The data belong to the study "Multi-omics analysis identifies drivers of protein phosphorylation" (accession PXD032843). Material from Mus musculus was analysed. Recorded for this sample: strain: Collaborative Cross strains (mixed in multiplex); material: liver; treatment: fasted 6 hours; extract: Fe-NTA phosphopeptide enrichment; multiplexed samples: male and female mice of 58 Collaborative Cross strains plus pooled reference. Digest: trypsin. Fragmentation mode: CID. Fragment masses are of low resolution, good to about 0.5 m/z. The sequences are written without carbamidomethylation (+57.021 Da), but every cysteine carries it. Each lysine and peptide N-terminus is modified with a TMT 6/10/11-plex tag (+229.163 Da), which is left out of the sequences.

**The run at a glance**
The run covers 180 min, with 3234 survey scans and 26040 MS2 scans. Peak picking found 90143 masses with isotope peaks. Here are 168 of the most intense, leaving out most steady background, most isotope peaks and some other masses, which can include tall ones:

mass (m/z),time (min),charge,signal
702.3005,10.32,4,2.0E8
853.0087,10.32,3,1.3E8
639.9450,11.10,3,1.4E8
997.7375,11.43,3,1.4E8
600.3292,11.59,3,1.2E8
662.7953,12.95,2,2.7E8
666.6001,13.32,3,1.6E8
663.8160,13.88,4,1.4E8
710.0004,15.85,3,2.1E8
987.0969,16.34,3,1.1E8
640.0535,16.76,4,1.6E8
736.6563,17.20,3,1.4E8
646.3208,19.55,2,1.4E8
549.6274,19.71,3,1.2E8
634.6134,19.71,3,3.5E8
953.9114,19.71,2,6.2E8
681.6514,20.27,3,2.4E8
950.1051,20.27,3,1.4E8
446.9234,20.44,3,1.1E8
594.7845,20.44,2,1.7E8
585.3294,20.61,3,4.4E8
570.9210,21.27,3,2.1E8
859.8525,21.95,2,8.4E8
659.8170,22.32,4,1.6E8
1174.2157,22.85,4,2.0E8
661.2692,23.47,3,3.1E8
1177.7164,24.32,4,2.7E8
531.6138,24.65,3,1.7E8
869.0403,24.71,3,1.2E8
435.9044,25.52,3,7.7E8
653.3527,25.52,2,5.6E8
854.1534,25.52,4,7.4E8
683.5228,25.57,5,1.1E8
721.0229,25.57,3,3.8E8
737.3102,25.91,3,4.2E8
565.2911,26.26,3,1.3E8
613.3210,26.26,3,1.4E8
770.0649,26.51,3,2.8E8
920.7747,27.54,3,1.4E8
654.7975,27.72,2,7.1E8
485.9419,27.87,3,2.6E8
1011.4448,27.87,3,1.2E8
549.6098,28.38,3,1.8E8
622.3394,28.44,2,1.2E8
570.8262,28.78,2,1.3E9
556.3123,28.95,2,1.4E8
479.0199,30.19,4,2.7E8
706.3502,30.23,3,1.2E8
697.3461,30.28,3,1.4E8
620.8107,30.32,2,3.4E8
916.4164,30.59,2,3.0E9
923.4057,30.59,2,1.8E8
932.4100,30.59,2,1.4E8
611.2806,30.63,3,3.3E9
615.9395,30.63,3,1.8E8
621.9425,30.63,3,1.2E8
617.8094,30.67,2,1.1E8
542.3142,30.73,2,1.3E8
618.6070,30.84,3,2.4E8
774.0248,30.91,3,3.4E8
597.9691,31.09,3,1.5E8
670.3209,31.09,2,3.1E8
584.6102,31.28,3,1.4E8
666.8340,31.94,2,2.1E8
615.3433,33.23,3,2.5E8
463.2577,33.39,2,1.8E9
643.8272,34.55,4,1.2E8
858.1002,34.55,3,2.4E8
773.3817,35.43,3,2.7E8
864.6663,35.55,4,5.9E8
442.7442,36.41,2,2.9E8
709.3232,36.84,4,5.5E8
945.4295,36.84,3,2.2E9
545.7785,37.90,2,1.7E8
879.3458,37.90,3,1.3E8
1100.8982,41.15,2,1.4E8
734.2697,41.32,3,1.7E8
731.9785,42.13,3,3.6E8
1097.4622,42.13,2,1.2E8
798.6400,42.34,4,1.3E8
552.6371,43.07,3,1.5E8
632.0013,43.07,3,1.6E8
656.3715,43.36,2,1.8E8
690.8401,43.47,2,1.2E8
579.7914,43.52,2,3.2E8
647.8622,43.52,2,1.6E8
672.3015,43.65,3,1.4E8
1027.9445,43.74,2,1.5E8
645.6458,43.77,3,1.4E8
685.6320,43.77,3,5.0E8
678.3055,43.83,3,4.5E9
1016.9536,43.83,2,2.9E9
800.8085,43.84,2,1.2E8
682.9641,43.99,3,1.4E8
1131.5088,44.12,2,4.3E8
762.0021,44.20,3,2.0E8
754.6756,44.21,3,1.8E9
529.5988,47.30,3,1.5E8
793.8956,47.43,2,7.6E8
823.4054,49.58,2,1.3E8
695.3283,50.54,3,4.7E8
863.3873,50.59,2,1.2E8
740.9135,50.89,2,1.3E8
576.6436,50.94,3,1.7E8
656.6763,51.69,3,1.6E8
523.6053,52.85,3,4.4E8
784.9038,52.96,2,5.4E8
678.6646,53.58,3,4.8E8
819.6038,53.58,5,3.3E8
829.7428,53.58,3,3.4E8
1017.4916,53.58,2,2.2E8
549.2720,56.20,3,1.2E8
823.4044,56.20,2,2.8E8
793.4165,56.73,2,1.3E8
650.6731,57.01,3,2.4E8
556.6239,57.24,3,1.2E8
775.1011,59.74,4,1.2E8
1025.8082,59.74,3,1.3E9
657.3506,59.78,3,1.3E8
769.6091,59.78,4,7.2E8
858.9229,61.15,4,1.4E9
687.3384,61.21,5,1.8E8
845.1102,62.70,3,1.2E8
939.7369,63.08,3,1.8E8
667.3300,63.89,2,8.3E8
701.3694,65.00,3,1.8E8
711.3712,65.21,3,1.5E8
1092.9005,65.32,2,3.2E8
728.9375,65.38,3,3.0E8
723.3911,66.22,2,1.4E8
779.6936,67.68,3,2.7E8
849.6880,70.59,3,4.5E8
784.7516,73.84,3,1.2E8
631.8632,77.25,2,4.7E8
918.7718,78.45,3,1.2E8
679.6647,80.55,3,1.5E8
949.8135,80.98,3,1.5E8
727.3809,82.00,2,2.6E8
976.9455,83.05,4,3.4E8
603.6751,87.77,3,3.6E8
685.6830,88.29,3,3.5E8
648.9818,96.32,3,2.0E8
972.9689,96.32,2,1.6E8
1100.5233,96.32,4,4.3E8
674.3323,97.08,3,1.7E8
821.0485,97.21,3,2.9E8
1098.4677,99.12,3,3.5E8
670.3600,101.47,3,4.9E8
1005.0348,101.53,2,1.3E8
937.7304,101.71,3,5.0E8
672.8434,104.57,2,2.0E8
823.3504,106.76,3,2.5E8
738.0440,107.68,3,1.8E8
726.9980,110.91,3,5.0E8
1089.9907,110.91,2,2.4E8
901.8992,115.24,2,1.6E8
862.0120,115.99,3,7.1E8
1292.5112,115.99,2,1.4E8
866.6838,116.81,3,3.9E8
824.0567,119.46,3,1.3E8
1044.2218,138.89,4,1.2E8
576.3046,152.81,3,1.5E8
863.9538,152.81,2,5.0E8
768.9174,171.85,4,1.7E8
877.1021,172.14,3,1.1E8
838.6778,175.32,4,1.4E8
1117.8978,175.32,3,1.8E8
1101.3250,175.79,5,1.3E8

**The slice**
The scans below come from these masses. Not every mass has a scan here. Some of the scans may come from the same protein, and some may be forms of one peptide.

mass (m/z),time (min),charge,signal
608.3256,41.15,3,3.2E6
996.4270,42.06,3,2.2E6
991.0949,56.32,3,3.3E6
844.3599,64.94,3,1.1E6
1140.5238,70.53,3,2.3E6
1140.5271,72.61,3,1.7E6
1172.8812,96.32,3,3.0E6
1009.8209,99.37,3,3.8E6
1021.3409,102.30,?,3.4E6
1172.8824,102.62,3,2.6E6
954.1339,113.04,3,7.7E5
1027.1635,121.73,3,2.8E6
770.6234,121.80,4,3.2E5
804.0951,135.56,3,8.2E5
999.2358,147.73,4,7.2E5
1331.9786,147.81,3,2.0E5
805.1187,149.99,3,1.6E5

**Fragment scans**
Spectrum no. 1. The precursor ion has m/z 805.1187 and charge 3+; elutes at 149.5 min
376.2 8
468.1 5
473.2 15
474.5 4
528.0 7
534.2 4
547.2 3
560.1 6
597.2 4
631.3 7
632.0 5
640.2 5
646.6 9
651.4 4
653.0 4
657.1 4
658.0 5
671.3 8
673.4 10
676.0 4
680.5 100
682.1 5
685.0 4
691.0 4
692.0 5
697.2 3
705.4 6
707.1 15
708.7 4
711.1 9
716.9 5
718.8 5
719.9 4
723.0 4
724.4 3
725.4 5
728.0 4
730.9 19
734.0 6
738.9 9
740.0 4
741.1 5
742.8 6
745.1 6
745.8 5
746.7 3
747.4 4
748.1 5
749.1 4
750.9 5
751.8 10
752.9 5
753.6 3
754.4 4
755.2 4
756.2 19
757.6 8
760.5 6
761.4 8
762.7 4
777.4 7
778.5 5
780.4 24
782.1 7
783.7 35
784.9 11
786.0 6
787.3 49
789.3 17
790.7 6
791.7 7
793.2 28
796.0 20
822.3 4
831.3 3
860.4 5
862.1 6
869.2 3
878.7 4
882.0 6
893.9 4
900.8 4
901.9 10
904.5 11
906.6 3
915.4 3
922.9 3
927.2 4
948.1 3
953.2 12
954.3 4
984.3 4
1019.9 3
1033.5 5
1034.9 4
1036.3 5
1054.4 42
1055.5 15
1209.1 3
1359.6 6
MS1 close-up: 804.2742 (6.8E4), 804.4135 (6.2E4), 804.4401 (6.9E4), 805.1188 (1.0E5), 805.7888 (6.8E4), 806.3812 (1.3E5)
Best match: SPPEITVTPPT[Phospho]PTLLSPK [0.80]; alternatively SPPEITVTPPTPT[Phospho]LLSPK [0.15]
Too few site-determining ions to place the modification firmly.
Fragment matches (first sequence):
376.2 → y1
473.2 → y2
560.1 → y3
640.2 → b4
671.3 → y10-H2O 2+
673.4 → y4
680.5 → y10 2+
730.9 → y11 2+
780.4 → y12 2+
953.2 → b7
954.3 → b7 M+1
1054.4 → b8
1055.5 → b8 M+1
1359.6 → y10

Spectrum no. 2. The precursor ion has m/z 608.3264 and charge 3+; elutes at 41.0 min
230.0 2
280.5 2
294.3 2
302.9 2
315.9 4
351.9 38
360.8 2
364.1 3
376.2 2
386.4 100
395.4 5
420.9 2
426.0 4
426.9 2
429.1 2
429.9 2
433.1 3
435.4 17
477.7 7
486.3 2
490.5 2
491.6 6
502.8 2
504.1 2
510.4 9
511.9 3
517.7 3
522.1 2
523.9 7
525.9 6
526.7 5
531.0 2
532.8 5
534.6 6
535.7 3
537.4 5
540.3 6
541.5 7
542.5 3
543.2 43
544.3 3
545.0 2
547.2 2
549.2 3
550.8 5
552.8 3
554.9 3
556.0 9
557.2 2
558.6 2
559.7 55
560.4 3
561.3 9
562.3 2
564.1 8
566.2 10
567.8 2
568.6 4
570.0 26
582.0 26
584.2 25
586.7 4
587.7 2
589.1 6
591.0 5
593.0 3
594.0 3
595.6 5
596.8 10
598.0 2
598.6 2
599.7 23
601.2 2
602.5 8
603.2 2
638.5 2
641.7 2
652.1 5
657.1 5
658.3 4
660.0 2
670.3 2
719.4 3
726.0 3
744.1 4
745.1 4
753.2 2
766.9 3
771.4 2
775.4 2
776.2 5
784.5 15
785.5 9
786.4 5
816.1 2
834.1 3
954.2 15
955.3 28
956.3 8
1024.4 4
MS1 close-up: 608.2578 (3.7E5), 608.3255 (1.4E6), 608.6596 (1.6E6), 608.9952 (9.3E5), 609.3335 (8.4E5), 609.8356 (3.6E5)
Best match: KDS[Phospho]PISPHFTR [0.99]
Fragment matches:
351.9 → b2 2+
386.4 → b3-H3PO4 2+
543.2 → y4-NH3
544.3 → y4-NH3 M+1
559.7 → a1
560.4 → y4
561.3 → y9 2+
570.0 → y10-H3PO4 2+
584.2 → b6 2+
602.5 → precursor-H2O 3+
652.1 → b8-H3PO4 2+
776.2 → b10-H3PO4 2+

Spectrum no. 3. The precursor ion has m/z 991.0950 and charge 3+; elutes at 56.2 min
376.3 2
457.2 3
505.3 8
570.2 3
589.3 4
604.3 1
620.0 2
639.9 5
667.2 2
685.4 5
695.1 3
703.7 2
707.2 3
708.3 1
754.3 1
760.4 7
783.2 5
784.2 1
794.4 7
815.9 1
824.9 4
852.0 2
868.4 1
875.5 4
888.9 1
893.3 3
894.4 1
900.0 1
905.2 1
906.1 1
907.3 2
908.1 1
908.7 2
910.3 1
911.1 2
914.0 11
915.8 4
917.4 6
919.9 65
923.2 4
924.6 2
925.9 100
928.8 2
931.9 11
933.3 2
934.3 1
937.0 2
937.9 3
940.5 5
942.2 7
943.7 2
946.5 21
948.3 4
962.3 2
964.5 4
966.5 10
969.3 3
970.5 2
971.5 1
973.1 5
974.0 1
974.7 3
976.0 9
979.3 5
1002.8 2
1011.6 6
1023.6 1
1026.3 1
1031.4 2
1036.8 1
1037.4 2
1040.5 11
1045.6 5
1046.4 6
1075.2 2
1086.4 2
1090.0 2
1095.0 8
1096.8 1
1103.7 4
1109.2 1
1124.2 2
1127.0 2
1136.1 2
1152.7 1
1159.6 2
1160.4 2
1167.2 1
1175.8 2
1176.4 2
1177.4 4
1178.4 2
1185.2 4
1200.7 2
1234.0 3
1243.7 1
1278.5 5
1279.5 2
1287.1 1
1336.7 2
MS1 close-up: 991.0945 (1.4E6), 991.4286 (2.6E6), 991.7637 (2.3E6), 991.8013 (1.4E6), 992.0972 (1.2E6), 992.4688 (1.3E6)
Best match: ASS[Phospho]IDS[Phospho]ASNTELQTHDMSSDEK [0.55]; alternatively AS[Phospho]SIDS[Phospho]ASNTELQTHDMSSDEK [0.40]
Too few site-determining ions to place the modification firmly.
Fragment matches (first sequence):
376.3 → y1
457.2 → b3-H3PO4
505.3 → y2
570.2 → b4-H3PO4
685.4 → b5-H3PO4
760.4 → y11 2+
794.4 → y5
824.9 → y12 2+
875.5 → y13 2+
917.4 → b15-H3PO4 2+
925.9 → y6
966.5 → b15 2+
976.0 → y15 2+
1011.6 → y16 2+
1040.5 → y7
1095.0 → y17 2+
1103.7 → y18-H3PO4 2+
1185.2 → b20-H3PO4 2+
1234.0 → b20 2+
1278.5 → y9
1279.5 → y9 M+1

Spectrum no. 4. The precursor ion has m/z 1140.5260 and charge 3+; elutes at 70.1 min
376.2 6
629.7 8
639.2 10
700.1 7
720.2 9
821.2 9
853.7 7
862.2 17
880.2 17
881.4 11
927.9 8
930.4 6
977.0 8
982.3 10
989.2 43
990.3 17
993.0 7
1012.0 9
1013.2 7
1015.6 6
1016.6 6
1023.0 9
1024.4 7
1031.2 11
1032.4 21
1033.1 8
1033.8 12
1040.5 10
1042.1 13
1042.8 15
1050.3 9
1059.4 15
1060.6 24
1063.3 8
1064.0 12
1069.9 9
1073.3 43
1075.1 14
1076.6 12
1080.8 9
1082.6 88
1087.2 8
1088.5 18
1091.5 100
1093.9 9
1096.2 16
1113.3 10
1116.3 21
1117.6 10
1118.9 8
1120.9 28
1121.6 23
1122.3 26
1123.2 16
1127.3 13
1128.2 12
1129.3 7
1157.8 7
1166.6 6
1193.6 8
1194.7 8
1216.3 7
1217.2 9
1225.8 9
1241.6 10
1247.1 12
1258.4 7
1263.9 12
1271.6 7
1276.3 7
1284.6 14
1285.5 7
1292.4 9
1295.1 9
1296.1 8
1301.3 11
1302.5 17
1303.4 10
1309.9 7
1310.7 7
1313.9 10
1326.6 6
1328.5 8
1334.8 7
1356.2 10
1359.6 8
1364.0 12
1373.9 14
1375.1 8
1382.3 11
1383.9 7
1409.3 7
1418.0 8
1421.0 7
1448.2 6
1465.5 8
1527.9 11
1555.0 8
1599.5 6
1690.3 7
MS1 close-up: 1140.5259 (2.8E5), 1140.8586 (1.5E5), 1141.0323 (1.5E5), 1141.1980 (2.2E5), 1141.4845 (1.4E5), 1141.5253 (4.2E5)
Best match: ATNLAGETESVSDCADNVS[Phospho]EAPATSEQK [0.65]; alternatively ATNLAGETESVS[Phospho]DCADNVSEAPATSEQK [0.15]
Too few site-determining ions to place the modification firmly.
Fragment matches (first sequence):
376.2 → y1
629.7 → y10-H3PO4 2+
700.1 → b5
720.2 → y4
821.2 → y5
989.2 → y7
990.3 → y7 M+1
1015.6 → y16 2+
1032.4 → b18 2+
1059.4 → y17 2+
1116.3 → b9 or b19 2+
1217.2 → y20 2+
1284.6 → b11-H2O
1301.3 → b24-H3PO4 2+
1302.5 → b11
1303.4 → b11 M+1
1409.3 → b26-H3PO4 2+

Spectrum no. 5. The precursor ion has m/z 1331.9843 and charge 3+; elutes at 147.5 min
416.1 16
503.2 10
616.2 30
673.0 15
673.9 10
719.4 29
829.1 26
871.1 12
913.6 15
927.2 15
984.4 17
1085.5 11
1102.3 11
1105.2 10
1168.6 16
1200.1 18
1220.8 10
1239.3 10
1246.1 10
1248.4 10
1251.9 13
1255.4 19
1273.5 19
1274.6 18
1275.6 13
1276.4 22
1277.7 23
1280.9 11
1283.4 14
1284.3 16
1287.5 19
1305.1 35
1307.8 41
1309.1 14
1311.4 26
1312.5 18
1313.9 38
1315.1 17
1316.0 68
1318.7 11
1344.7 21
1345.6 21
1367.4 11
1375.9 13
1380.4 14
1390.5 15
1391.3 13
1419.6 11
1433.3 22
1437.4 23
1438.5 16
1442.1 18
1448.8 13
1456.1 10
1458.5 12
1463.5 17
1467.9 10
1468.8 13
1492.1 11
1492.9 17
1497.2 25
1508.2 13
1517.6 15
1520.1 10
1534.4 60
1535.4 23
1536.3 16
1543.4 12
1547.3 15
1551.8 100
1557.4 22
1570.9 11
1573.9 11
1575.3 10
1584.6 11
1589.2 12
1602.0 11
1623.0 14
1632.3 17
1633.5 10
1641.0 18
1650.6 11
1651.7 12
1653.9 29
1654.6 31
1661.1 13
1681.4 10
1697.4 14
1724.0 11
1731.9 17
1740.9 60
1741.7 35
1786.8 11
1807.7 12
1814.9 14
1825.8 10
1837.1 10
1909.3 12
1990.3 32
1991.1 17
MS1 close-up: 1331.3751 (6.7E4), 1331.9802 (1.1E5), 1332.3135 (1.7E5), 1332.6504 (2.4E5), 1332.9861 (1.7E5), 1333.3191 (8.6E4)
Best match: SSVLPSALTTSAPSSAVSVVSSVDPTHASDTGGES[Phospho]PGSR [0.85]
Fragment matches:
416.1 → y4
503.2 → b3
616.2 → b4
829.1 → y9-H3PO4
927.2 → y9
984.4 → b8
1085.5 → b9
1102.3 → y12-H3PO4
1168.6 → b10-H2O
1239.3 → y13-H3PO4
1273.5 → b11
1274.6 → b11 M+1
1344.7 → b12
1345.6 → b12 M+1
1433.3 → b28 2+
1437.4 → y15-H3PO4
1517.6 → y15-H2O
1534.4 → b30 2+
1584.6 → b31 2+
1650.6 → y16
1697.4 → y36-H3PO4 2+ or b34-H2O 2+
1740.9 → b35-H3PO4 2+

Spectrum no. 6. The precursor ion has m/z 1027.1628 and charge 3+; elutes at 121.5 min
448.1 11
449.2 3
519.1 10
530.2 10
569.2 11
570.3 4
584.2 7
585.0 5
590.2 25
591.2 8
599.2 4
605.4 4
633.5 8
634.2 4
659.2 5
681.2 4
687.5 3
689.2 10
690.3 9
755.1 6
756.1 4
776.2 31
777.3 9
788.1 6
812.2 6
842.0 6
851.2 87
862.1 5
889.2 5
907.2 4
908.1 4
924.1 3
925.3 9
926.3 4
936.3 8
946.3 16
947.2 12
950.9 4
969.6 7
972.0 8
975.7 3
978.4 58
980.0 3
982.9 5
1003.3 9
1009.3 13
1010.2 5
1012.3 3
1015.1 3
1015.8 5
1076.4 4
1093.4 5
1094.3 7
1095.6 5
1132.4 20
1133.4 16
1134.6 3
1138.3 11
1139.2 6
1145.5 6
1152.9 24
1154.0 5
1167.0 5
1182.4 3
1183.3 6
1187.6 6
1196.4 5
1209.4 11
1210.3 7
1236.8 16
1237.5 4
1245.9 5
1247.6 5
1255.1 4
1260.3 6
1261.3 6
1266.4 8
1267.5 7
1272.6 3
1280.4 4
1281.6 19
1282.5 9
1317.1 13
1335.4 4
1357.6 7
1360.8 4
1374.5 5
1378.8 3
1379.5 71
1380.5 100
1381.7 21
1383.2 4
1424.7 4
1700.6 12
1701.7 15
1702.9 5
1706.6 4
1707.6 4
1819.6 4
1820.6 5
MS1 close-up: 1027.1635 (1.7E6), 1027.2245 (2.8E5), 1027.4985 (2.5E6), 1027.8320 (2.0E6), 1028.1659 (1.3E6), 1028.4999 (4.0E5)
Best match: VEGS[Phospho]PTEEAGLPTELQGEGLSVAASEGR [0.90]; alternatively VEGSPT[Phospho]EEAGLPTELQGEGLSVAASEGR [0.05]
Too few site-determining ions to place the modification firmly.
Fragment matches (first sequence):
448.1 → y4
449.2 → y4 M+1
519.1 → y5
584.2 → b4-H3PO4
590.2 → y6
591.2 → y6 M+1
681.2 → b5-H3PO4
689.2 → y7
776.2 → y8
777.3 → y8 M+1
851.2 → y17 2+
889.2 → y9
925.3 → b16-H3PO4 2+
946.3 → y10
947.2 → y10 M+1
1003.3 → b17 2+
1009.3 → b7
1010.2 → b7 M+1
1132.4 → y12
1133.4 → y12 M+1
1138.3 → b8
1139.2 → b8 M+1
1152.9 → b20 2+
1209.4 → b9
1210.3 → b9 M+1
1266.4 → b10
1281.6 → b11-H3PO4 or b23 2+
1317.1 → b24 2+
1379.5 → b11
1700.6 → y17
1701.7 → y17 M+1
1706.6 → b14
1707.6 → b14 M+1
1819.6 → b15

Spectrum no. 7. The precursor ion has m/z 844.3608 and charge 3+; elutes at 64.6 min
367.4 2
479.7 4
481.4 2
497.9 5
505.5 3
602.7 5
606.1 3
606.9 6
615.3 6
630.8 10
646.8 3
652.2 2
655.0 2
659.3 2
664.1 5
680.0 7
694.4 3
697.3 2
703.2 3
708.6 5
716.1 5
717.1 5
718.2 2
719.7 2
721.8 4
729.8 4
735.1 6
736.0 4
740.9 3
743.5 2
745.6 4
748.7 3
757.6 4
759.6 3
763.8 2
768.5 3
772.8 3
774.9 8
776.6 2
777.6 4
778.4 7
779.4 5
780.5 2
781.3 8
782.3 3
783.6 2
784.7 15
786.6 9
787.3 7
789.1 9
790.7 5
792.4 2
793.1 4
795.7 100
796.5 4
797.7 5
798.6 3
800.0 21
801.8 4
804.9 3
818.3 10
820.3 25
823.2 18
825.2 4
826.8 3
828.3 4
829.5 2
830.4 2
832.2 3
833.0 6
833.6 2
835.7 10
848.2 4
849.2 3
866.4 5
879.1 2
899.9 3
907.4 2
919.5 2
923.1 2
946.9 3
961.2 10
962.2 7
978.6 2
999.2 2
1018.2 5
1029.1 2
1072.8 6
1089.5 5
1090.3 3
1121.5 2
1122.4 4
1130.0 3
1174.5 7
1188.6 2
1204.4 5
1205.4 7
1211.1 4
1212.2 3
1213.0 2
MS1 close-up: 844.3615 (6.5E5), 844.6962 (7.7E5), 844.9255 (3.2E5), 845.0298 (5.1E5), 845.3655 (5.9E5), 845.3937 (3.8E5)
Best match: DTECLLQDSS[Phospho]DIEAM[Oxidation]EGHR [0.55]; alternatively DTECLLQDS[Phospho]SDIEAM[Oxidation]EGHR [0.35]
Too few site-determining ions to place the modification firmly.
Fragment matches (first sequence):
961.2 → b6
962.2 → b6 M+1
1089.5 → b7
1090.3 → b7 M+1
1130.0 → b18-H3PO4 2+

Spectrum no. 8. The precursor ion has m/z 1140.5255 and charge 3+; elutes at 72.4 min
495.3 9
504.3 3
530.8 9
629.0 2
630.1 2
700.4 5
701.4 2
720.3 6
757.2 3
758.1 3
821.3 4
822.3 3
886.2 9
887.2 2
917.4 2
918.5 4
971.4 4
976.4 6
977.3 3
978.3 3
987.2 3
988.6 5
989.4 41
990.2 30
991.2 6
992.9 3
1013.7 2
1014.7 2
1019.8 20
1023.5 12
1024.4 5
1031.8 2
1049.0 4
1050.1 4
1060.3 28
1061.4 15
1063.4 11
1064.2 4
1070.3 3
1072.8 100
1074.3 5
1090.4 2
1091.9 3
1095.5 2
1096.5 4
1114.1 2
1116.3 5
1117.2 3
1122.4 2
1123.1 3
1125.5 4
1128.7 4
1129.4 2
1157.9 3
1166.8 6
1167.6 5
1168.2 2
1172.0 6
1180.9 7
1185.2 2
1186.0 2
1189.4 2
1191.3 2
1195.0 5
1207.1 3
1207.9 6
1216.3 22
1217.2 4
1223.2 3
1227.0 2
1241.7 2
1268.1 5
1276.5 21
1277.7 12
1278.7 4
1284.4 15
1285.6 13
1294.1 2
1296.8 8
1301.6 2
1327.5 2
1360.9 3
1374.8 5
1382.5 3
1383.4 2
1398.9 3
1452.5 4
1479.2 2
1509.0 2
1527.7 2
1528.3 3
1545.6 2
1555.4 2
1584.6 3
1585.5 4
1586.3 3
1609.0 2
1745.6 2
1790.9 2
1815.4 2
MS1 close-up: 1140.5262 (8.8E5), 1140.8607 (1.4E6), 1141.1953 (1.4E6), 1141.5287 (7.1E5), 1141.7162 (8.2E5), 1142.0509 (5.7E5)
Best match: ATNLAGETES[Phospho]VSDCADNVSEAPATSEQK [0.75]; alternatively ATNLAGETESVS[Phospho]DCADNVSEAPATSEQK [0.20]; alternatively ATNLAGET[Phospho]ESVSDCADNVSEAPATSEQK [0.05]
Too few site-determining ions to place the modification firmly.
Fragment matches (first sequence):
495.3 → y7 2+
504.3 → y2
530.8 → y8 2+
700.4 → b5
701.4 → b5 M+1
720.3 → y4
757.2 → b6
821.3 → y5
822.3 → y5 M+1
886.2 → b7
887.2 → b7 M+1
989.4 → y7
990.2 → y7 M+1
1019.8 → y17 2+
1023.5 → b18-H3PO4 2+
1060.3 → y8
1061.4 → y8 M+1
1063.4 → b18-H2O 2+
1072.8 → b18 2+
1166.8 → b21-H3PO4 2+
1189.4 → y9
1216.3 → b21 2+
1276.5 → y10
1277.7 → y10 M+1
1284.4 → b11-H3PO4
1285.6 → b11-H3PO4 M+1
1382.5 → b11
1383.4 → b11 M+1
1584.6 → b13

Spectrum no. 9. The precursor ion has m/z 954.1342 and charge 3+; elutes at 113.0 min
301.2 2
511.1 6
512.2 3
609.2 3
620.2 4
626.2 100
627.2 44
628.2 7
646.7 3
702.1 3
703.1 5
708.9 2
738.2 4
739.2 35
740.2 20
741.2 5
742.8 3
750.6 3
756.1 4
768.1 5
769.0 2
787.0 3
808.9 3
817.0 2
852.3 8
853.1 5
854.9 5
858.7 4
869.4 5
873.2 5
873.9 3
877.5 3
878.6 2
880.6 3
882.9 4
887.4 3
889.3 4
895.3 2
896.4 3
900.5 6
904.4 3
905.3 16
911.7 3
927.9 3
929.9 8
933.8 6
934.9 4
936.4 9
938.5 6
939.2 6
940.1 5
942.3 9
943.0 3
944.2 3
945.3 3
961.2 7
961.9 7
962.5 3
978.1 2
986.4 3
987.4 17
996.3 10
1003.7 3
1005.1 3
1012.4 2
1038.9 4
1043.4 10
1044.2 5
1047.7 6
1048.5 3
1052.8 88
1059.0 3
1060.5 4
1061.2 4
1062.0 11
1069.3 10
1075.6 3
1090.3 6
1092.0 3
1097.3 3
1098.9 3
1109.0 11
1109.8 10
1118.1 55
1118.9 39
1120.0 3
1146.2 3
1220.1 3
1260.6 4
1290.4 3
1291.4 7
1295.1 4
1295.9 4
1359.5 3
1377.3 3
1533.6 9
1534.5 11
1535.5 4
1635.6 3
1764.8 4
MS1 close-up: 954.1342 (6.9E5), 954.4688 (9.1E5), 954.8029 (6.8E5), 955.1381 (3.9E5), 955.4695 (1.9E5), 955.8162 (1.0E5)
Best match: APLS[Phospho]PEGEEASGVTEGTSILPQEPR [0.98]
Fragment matches:
301.2 → b1
626.2 → y5
627.2 → y5 M+1
739.2 → y6
740.2 → y6 M+1
852.3 → y7
853.1 → y7 M+1
904.4 → b6
996.3 → b18-H2O 2+ or b18-NH3 2+
1012.4 → b19-H3PO4 2+
1043.4 → y20 2+
1052.8 → b19-H2O 2+
1062.0 → b19 2+
1069.3 → b20-H3PO4 2+
1090.3 → b8
1092.0 → y21 2+
1109.0 → b20-H2O 2+
1118.1 → b20 2+
1290.4 → b10
1359.5 → b11-H2O
1377.3 → b11
1533.6 → b13
1534.5 → b13 M+1

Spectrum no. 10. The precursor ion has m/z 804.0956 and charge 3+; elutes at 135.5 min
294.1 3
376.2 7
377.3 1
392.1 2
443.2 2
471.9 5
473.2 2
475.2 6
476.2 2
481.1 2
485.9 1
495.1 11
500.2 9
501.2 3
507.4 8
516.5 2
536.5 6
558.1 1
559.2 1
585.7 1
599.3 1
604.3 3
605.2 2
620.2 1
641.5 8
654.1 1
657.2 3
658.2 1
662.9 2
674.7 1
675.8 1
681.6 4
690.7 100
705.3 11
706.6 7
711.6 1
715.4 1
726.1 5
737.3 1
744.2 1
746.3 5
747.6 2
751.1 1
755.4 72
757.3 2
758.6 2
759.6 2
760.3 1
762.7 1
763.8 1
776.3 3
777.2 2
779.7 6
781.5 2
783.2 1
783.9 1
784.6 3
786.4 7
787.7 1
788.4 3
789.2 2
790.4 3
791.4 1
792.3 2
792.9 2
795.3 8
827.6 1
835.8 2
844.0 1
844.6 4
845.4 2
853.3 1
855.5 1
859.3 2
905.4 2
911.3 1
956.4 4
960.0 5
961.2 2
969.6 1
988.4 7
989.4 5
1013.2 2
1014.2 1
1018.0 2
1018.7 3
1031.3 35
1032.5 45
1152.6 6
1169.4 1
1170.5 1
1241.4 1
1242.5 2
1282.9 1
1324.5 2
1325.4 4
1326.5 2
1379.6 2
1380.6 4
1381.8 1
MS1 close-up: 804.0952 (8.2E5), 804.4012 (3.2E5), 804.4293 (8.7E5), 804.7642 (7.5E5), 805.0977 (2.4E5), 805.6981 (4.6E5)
Best match: GGGVPFDTAPLT[Phospho]PSVTEVK [0.98]
Fragment matches:
376.2 → y1
377.3 → y1 M+1
475.2 → y2
476.2 → y2 M+1
495.1 → y7 2+
500.2 → b4
501.2 → b4 M+1
507.4 → b9-H2O 2+
604.3 → y3
641.5 → y10-H3PO4 2+ or y9 2+
690.7 → y10 2+
705.3 → y4
755.4 → b14-H3PO4 2+
776.3 → y12 2+
786.4 → y5-H2O
795.3 → b14-H2O 2+ or b14-NH3 2+
988.4 → y7
989.4 → y7 M+1
1018.0 → b18 2+
1031.3 → b9
1379.6 → y10

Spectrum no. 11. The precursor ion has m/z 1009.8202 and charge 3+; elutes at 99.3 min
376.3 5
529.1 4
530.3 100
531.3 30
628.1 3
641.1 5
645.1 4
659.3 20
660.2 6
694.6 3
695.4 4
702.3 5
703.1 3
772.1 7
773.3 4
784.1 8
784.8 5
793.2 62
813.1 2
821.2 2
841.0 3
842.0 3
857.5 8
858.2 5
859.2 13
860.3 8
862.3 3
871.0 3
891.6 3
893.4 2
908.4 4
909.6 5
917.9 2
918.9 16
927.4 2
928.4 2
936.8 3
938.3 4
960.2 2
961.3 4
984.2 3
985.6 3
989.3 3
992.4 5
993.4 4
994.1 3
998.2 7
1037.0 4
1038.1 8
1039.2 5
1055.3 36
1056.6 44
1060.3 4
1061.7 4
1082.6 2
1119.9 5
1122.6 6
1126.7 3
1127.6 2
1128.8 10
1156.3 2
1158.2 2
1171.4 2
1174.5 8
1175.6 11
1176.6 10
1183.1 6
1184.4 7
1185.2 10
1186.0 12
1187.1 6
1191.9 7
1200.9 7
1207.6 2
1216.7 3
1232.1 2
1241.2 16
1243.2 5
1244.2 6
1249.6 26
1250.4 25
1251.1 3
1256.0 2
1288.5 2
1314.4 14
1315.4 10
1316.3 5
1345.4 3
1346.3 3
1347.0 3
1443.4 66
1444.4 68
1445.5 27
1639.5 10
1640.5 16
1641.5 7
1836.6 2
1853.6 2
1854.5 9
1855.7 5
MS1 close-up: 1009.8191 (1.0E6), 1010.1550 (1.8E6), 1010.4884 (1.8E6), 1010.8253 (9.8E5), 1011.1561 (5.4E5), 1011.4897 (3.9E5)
Best match: DDLETS[Phospho]SDAAEPVTINSNSLEPGK [0.45]; alternatively DDLET[Phospho]SSDAAEPVTINSNSLEPGK [0.30]; alternatively DDLETSS[Phospho]DAAEPVTINSNSLEPGK [0.25]
Too few site-determining ions to place the modification firmly.
Fragment matches (first sequence):
376.3 → y1
530.3 → y3
531.3 → y3 M+1
659.3 → y4
660.2 → y4 M+1
702.3 → b4
703.1 → b4 M+1
793.2 → y13 2+
857.5 → y14 2+
859.2 → y6
860.3 → y6 M+1
927.4 → b15 2+
1128.8 → b19 2+
1174.5 → y9
1185.2 → b20 2+
1249.6 → b21 2+
1314.4 → b10
1315.4 → b10 M+1
1345.4 → b11-H3PO4
1443.4 → b11
1444.4 → b11 M+1
1639.5 → b13

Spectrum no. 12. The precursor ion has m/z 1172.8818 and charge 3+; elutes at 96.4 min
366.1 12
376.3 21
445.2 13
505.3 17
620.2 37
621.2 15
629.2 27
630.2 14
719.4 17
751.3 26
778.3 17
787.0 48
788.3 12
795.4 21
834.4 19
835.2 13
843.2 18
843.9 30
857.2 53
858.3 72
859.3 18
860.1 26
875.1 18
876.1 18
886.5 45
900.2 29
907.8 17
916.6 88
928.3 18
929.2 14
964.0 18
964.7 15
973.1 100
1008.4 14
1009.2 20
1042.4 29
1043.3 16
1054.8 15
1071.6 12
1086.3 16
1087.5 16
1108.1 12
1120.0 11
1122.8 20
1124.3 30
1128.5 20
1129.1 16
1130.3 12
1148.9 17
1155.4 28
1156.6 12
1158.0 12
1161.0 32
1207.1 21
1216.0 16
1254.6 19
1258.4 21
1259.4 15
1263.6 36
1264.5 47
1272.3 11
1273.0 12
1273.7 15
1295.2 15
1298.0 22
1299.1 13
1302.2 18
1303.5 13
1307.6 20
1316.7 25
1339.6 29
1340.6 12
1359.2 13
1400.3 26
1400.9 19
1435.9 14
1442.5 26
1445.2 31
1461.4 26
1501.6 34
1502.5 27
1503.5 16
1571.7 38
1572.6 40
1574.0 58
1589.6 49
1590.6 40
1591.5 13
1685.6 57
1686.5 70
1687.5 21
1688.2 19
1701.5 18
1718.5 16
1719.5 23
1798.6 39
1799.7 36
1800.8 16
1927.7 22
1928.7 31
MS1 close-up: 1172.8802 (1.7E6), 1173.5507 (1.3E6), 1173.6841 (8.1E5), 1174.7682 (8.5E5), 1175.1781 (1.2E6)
Best match: SQALGNQNSENEALLEGDDDTLSS[Phospho]VDEK [0.85]; alternatively SQALGNQNSENEALLEGDDDTLS[Phospho]SVDEK [0.10]
Too few site-determining ions to place the modification firmly.
Fragment matches (first sequence):
376.3 → y1
445.2 → b2
505.3 → y2
620.2 → y3
621.2 → y3 M+1
629.2 → b4
630.2 → b4 M+1
719.4 → y4
787.0 → b13 2+
788.3 → y5-H3PO4
795.4 → y12 2+
834.4 → b14-H2O 2+
843.2 → b14 2+
886.5 → y5
900.2 → b15 2+
916.6 → y14 2+
928.3 → b7
964.7 → b16 2+
973.1 → y15 2+ or y6
1008.4 → y16 2+
1042.4 → b8
1043.3 → b8 M+1
1086.3 → y7
1108.1 → b19 2+
1207.1 → b21-H2O 2+
1216.0 → b21 2+
1258.4 → b10
1259.4 → b10 M+1
1263.6 → b22-H2O 2+
1273.0 → b22 2+
1295.2 → y21 2+
1359.2 → y22 2+
1400.3 → b25-H3PO4 2+
1501.6 → b12
1502.5 → b12 M+1
1589.6 → y12
1590.6 → y12 M+1
1685.6 → b14
1686.5 → b14 M+1
1701.5 → y13-NH3
1718.5 → y13
1798.6 → b15
1799.7 → b15 M+1
1927.7 → b16 or y15-NH3

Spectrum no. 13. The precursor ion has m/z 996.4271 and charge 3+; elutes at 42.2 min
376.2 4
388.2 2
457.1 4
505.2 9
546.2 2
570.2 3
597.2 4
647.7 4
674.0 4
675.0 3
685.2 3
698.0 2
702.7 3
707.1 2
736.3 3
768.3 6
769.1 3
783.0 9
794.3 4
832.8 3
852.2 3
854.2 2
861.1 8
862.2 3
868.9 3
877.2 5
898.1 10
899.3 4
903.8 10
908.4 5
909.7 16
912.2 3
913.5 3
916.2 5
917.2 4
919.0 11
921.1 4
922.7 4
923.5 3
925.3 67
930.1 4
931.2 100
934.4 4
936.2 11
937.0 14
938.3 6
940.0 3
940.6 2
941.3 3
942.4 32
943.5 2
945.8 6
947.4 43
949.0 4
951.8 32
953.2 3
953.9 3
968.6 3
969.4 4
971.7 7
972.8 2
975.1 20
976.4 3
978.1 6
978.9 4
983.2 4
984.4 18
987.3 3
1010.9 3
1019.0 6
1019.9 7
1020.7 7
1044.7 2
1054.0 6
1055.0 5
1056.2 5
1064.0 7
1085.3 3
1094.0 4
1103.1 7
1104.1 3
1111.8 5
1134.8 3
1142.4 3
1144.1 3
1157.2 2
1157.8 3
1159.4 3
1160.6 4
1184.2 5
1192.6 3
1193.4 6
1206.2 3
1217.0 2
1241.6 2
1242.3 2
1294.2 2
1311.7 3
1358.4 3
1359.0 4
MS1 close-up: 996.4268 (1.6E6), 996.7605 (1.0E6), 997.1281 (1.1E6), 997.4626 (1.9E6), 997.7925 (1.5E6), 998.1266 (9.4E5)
Best match: ASS[Phospho]IDS[Phospho]ASNTELQTHDM[Oxidation]SSDEK [0.55]; alternatively ASS[Phospho]IDSASNT[Phospho]ELQTHDM[Oxidation]SSDEK [0.15]; alternatively AS[Phospho]SIDS[Phospho]ASNTELQTHDM[Oxidation]SSDEK [0.15]; alternatively ASS[Phospho]IDSAS[Phospho]NTELQTHDM[Oxidation]SSDEK [0.10]
Too few site-determining ions to place the modification firmly.
Fragment matches (first sequence):
376.2 → y1
388.2 → b2
457.1 → b3-H3PO4
505.2 → y2
570.2 → b4-H3PO4
685.2 → b5-H3PO4
783.0 → b5 or b12 2+
794.3 → y5
852.2 → b6-H3PO4
898.1 → b14 2+
931.2 → y14-H2O 2+
941.3 → y6
975.1 → b16-H3PO4 2+ or y15-H2O 2+
984.4 → y15 2+

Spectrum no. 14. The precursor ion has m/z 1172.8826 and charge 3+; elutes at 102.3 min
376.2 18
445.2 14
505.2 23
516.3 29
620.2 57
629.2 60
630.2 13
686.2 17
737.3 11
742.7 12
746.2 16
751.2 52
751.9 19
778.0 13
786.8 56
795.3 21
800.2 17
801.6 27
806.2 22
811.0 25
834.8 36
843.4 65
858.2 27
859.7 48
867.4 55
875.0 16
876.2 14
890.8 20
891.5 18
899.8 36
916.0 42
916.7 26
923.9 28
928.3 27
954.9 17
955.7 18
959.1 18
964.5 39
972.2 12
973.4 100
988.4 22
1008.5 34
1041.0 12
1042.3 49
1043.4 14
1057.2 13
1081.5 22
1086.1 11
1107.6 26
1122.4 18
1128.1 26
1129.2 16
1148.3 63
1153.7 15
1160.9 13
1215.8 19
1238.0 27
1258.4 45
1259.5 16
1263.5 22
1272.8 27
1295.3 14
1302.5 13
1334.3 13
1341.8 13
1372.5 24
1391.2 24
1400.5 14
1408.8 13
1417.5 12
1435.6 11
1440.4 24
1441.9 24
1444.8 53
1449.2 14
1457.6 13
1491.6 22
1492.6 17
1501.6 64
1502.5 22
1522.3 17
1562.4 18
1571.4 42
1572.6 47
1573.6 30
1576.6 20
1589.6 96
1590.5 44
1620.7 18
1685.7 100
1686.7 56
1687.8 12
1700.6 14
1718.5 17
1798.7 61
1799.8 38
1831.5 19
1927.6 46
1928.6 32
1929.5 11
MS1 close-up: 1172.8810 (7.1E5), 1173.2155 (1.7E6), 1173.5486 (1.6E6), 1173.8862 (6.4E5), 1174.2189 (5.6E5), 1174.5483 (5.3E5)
The same precursor as scan 12, but 6 min later. A modification may sit on another residue here, which would move the fragments between the two sites. The peaks in common include that scan's b21 2+, y1, y2, y3, y12, y12 2+, y13 and y16 2+.
Best match: SQALGNQNSENEALLEGDDDTLS[Phospho]SVDEK [0.75]; alternatively SQALGNQNSENEALLEGDDDTLSS[Phospho]VDEK [0.20]
Too few site-determining ions to place the modification firmly.
Fragment matches (first sequence):
376.2 → y1
445.2 → b2
505.2 → y2
620.2 → y3
629.2 → b4
630.2 → b4 M+1
686.2 → b5
746.2 → y12-H3PO4 2+
795.3 → y12 2+
800.2 → b6
806.2 → y5
843.4 → b14 2+
859.7 → y13 2+
867.4 → y14-H3PO4 2+
890.8 → b15-H2O 2+
899.8 → b15 2+
916.0 → y14 2+
923.9 → y15-H3PO4 2+
928.3 → b7
964.5 → b16 2+
973.4 → y6
988.4 → y7-H3PO4
1008.5 → y16 2+
1042.3 → b8
1043.4 → b8 M+1
1215.8 → b21 2+
1238.0 → y20 2+
1258.4 → b10
1259.5 → b10 M+1
1263.5 → b22-H2O 2+
1302.5 → y9
1372.5 → b11
1417.5 → y10
1435.6 → y24-H2O 2+
1444.8 → y24 2+
1449.2 → b25 2+
1457.6 → b26-H3PO4 2+
1501.6 → b12
1502.5 → b12 M+1
1571.4 → b27 2+
1572.6 → b13
1573.6 → b13 M+1
1589.6 → y12
1590.5 → y12 M+1
1685.7 → b14
1686.7 → b14 M+1
1700.6 → y13-H2O
1718.5 → y13
1798.7 → b15
1799.8 → b15 M+1

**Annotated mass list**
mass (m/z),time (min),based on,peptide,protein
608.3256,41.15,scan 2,KDS[Phospho]PISPHFTR,Lrba
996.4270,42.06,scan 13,ASS[Phospho]IDS[Phospho]ASNTELQTHDM[Oxidation]SSDEK (site uncertain),Lrba
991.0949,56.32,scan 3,ASS[Phospho]IDS[Phospho]ASNTELQTHDMSSDEK (site uncertain),Lrba
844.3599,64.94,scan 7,DTECLLQDSS[Phospho]DIEAM[Oxidation]EGHR (site uncertain),Ercc5
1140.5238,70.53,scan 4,ATNLAGETESVSDCADNVS[Phospho]EAPATSEQK (uncertain),"Lrba, if the peptide is right"
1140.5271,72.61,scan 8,ATNLAGETES[Phospho]VSDCADNVSEAPATSEQK (site uncertain),Lrba
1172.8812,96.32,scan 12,SQALGNQNSENEALLEGDDDTLSS[Phospho]VDEK (site uncertain),Lrba
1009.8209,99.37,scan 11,DDLETS[Phospho]SDAAEPVTINSNSLEPGK (site uncertain),Lrba
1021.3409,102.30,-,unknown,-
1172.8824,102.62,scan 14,SQALGNQNSENEALLEGDDDTLS[Phospho]SVDEK (site uncertain),Lrba
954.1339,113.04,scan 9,APLS[Phospho]PEGEEASGVTEGTSILPQEPR,Cabin1
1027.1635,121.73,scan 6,VEGS[Phospho]PTEEAGLPTELQGEGLSVAASEGR (site uncertain),a variant or close relative of Lrba
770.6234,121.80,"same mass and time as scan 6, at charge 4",VEGS[Phospho]PTEEAGLPTELQGEGLSVAASEGR (site uncertain),a variant or close relative of Lrba
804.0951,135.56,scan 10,GGGVPFDTAPLT[Phospho]PSVTEVK,Ercc5
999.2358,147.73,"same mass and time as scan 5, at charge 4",SSVLPSALTTSAPSSAVSVVSSVDPTHASDTGGES[Phospho]PGSR,Lrba
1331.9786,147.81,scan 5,SSVLPSALTTSAPSSAVSVVSSVDPTHASDTGGES[Phospho]PGSR,Lrba
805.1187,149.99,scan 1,SPPEITVTPPT[Phospho]PTLLSPK (site uncertain),Cabin1

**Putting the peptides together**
- Scans 1 and 9: 2 peptides of Calcineurin-binding protein cabin-1 (Cabin1, G3X8Q1). These scans cover residues 2005-2029 and 2111-2128 of its 2187 residues.
- Scans 2, 3, 5, 6, 8, 11, 12, 13 and 14: 7 peptides of Lipopolysaccharide-responsive and beige-like anchor protein (Lrba, Q9ESE1) or of its close relatives. Scan 4 may belong here too.
- Scans 7 and 10: 2 peptides of DNA excision repair protein ERCC-5 (Ercc5, P35689). These scans cover residues 433-451 and 696-714 of its 1170 residues.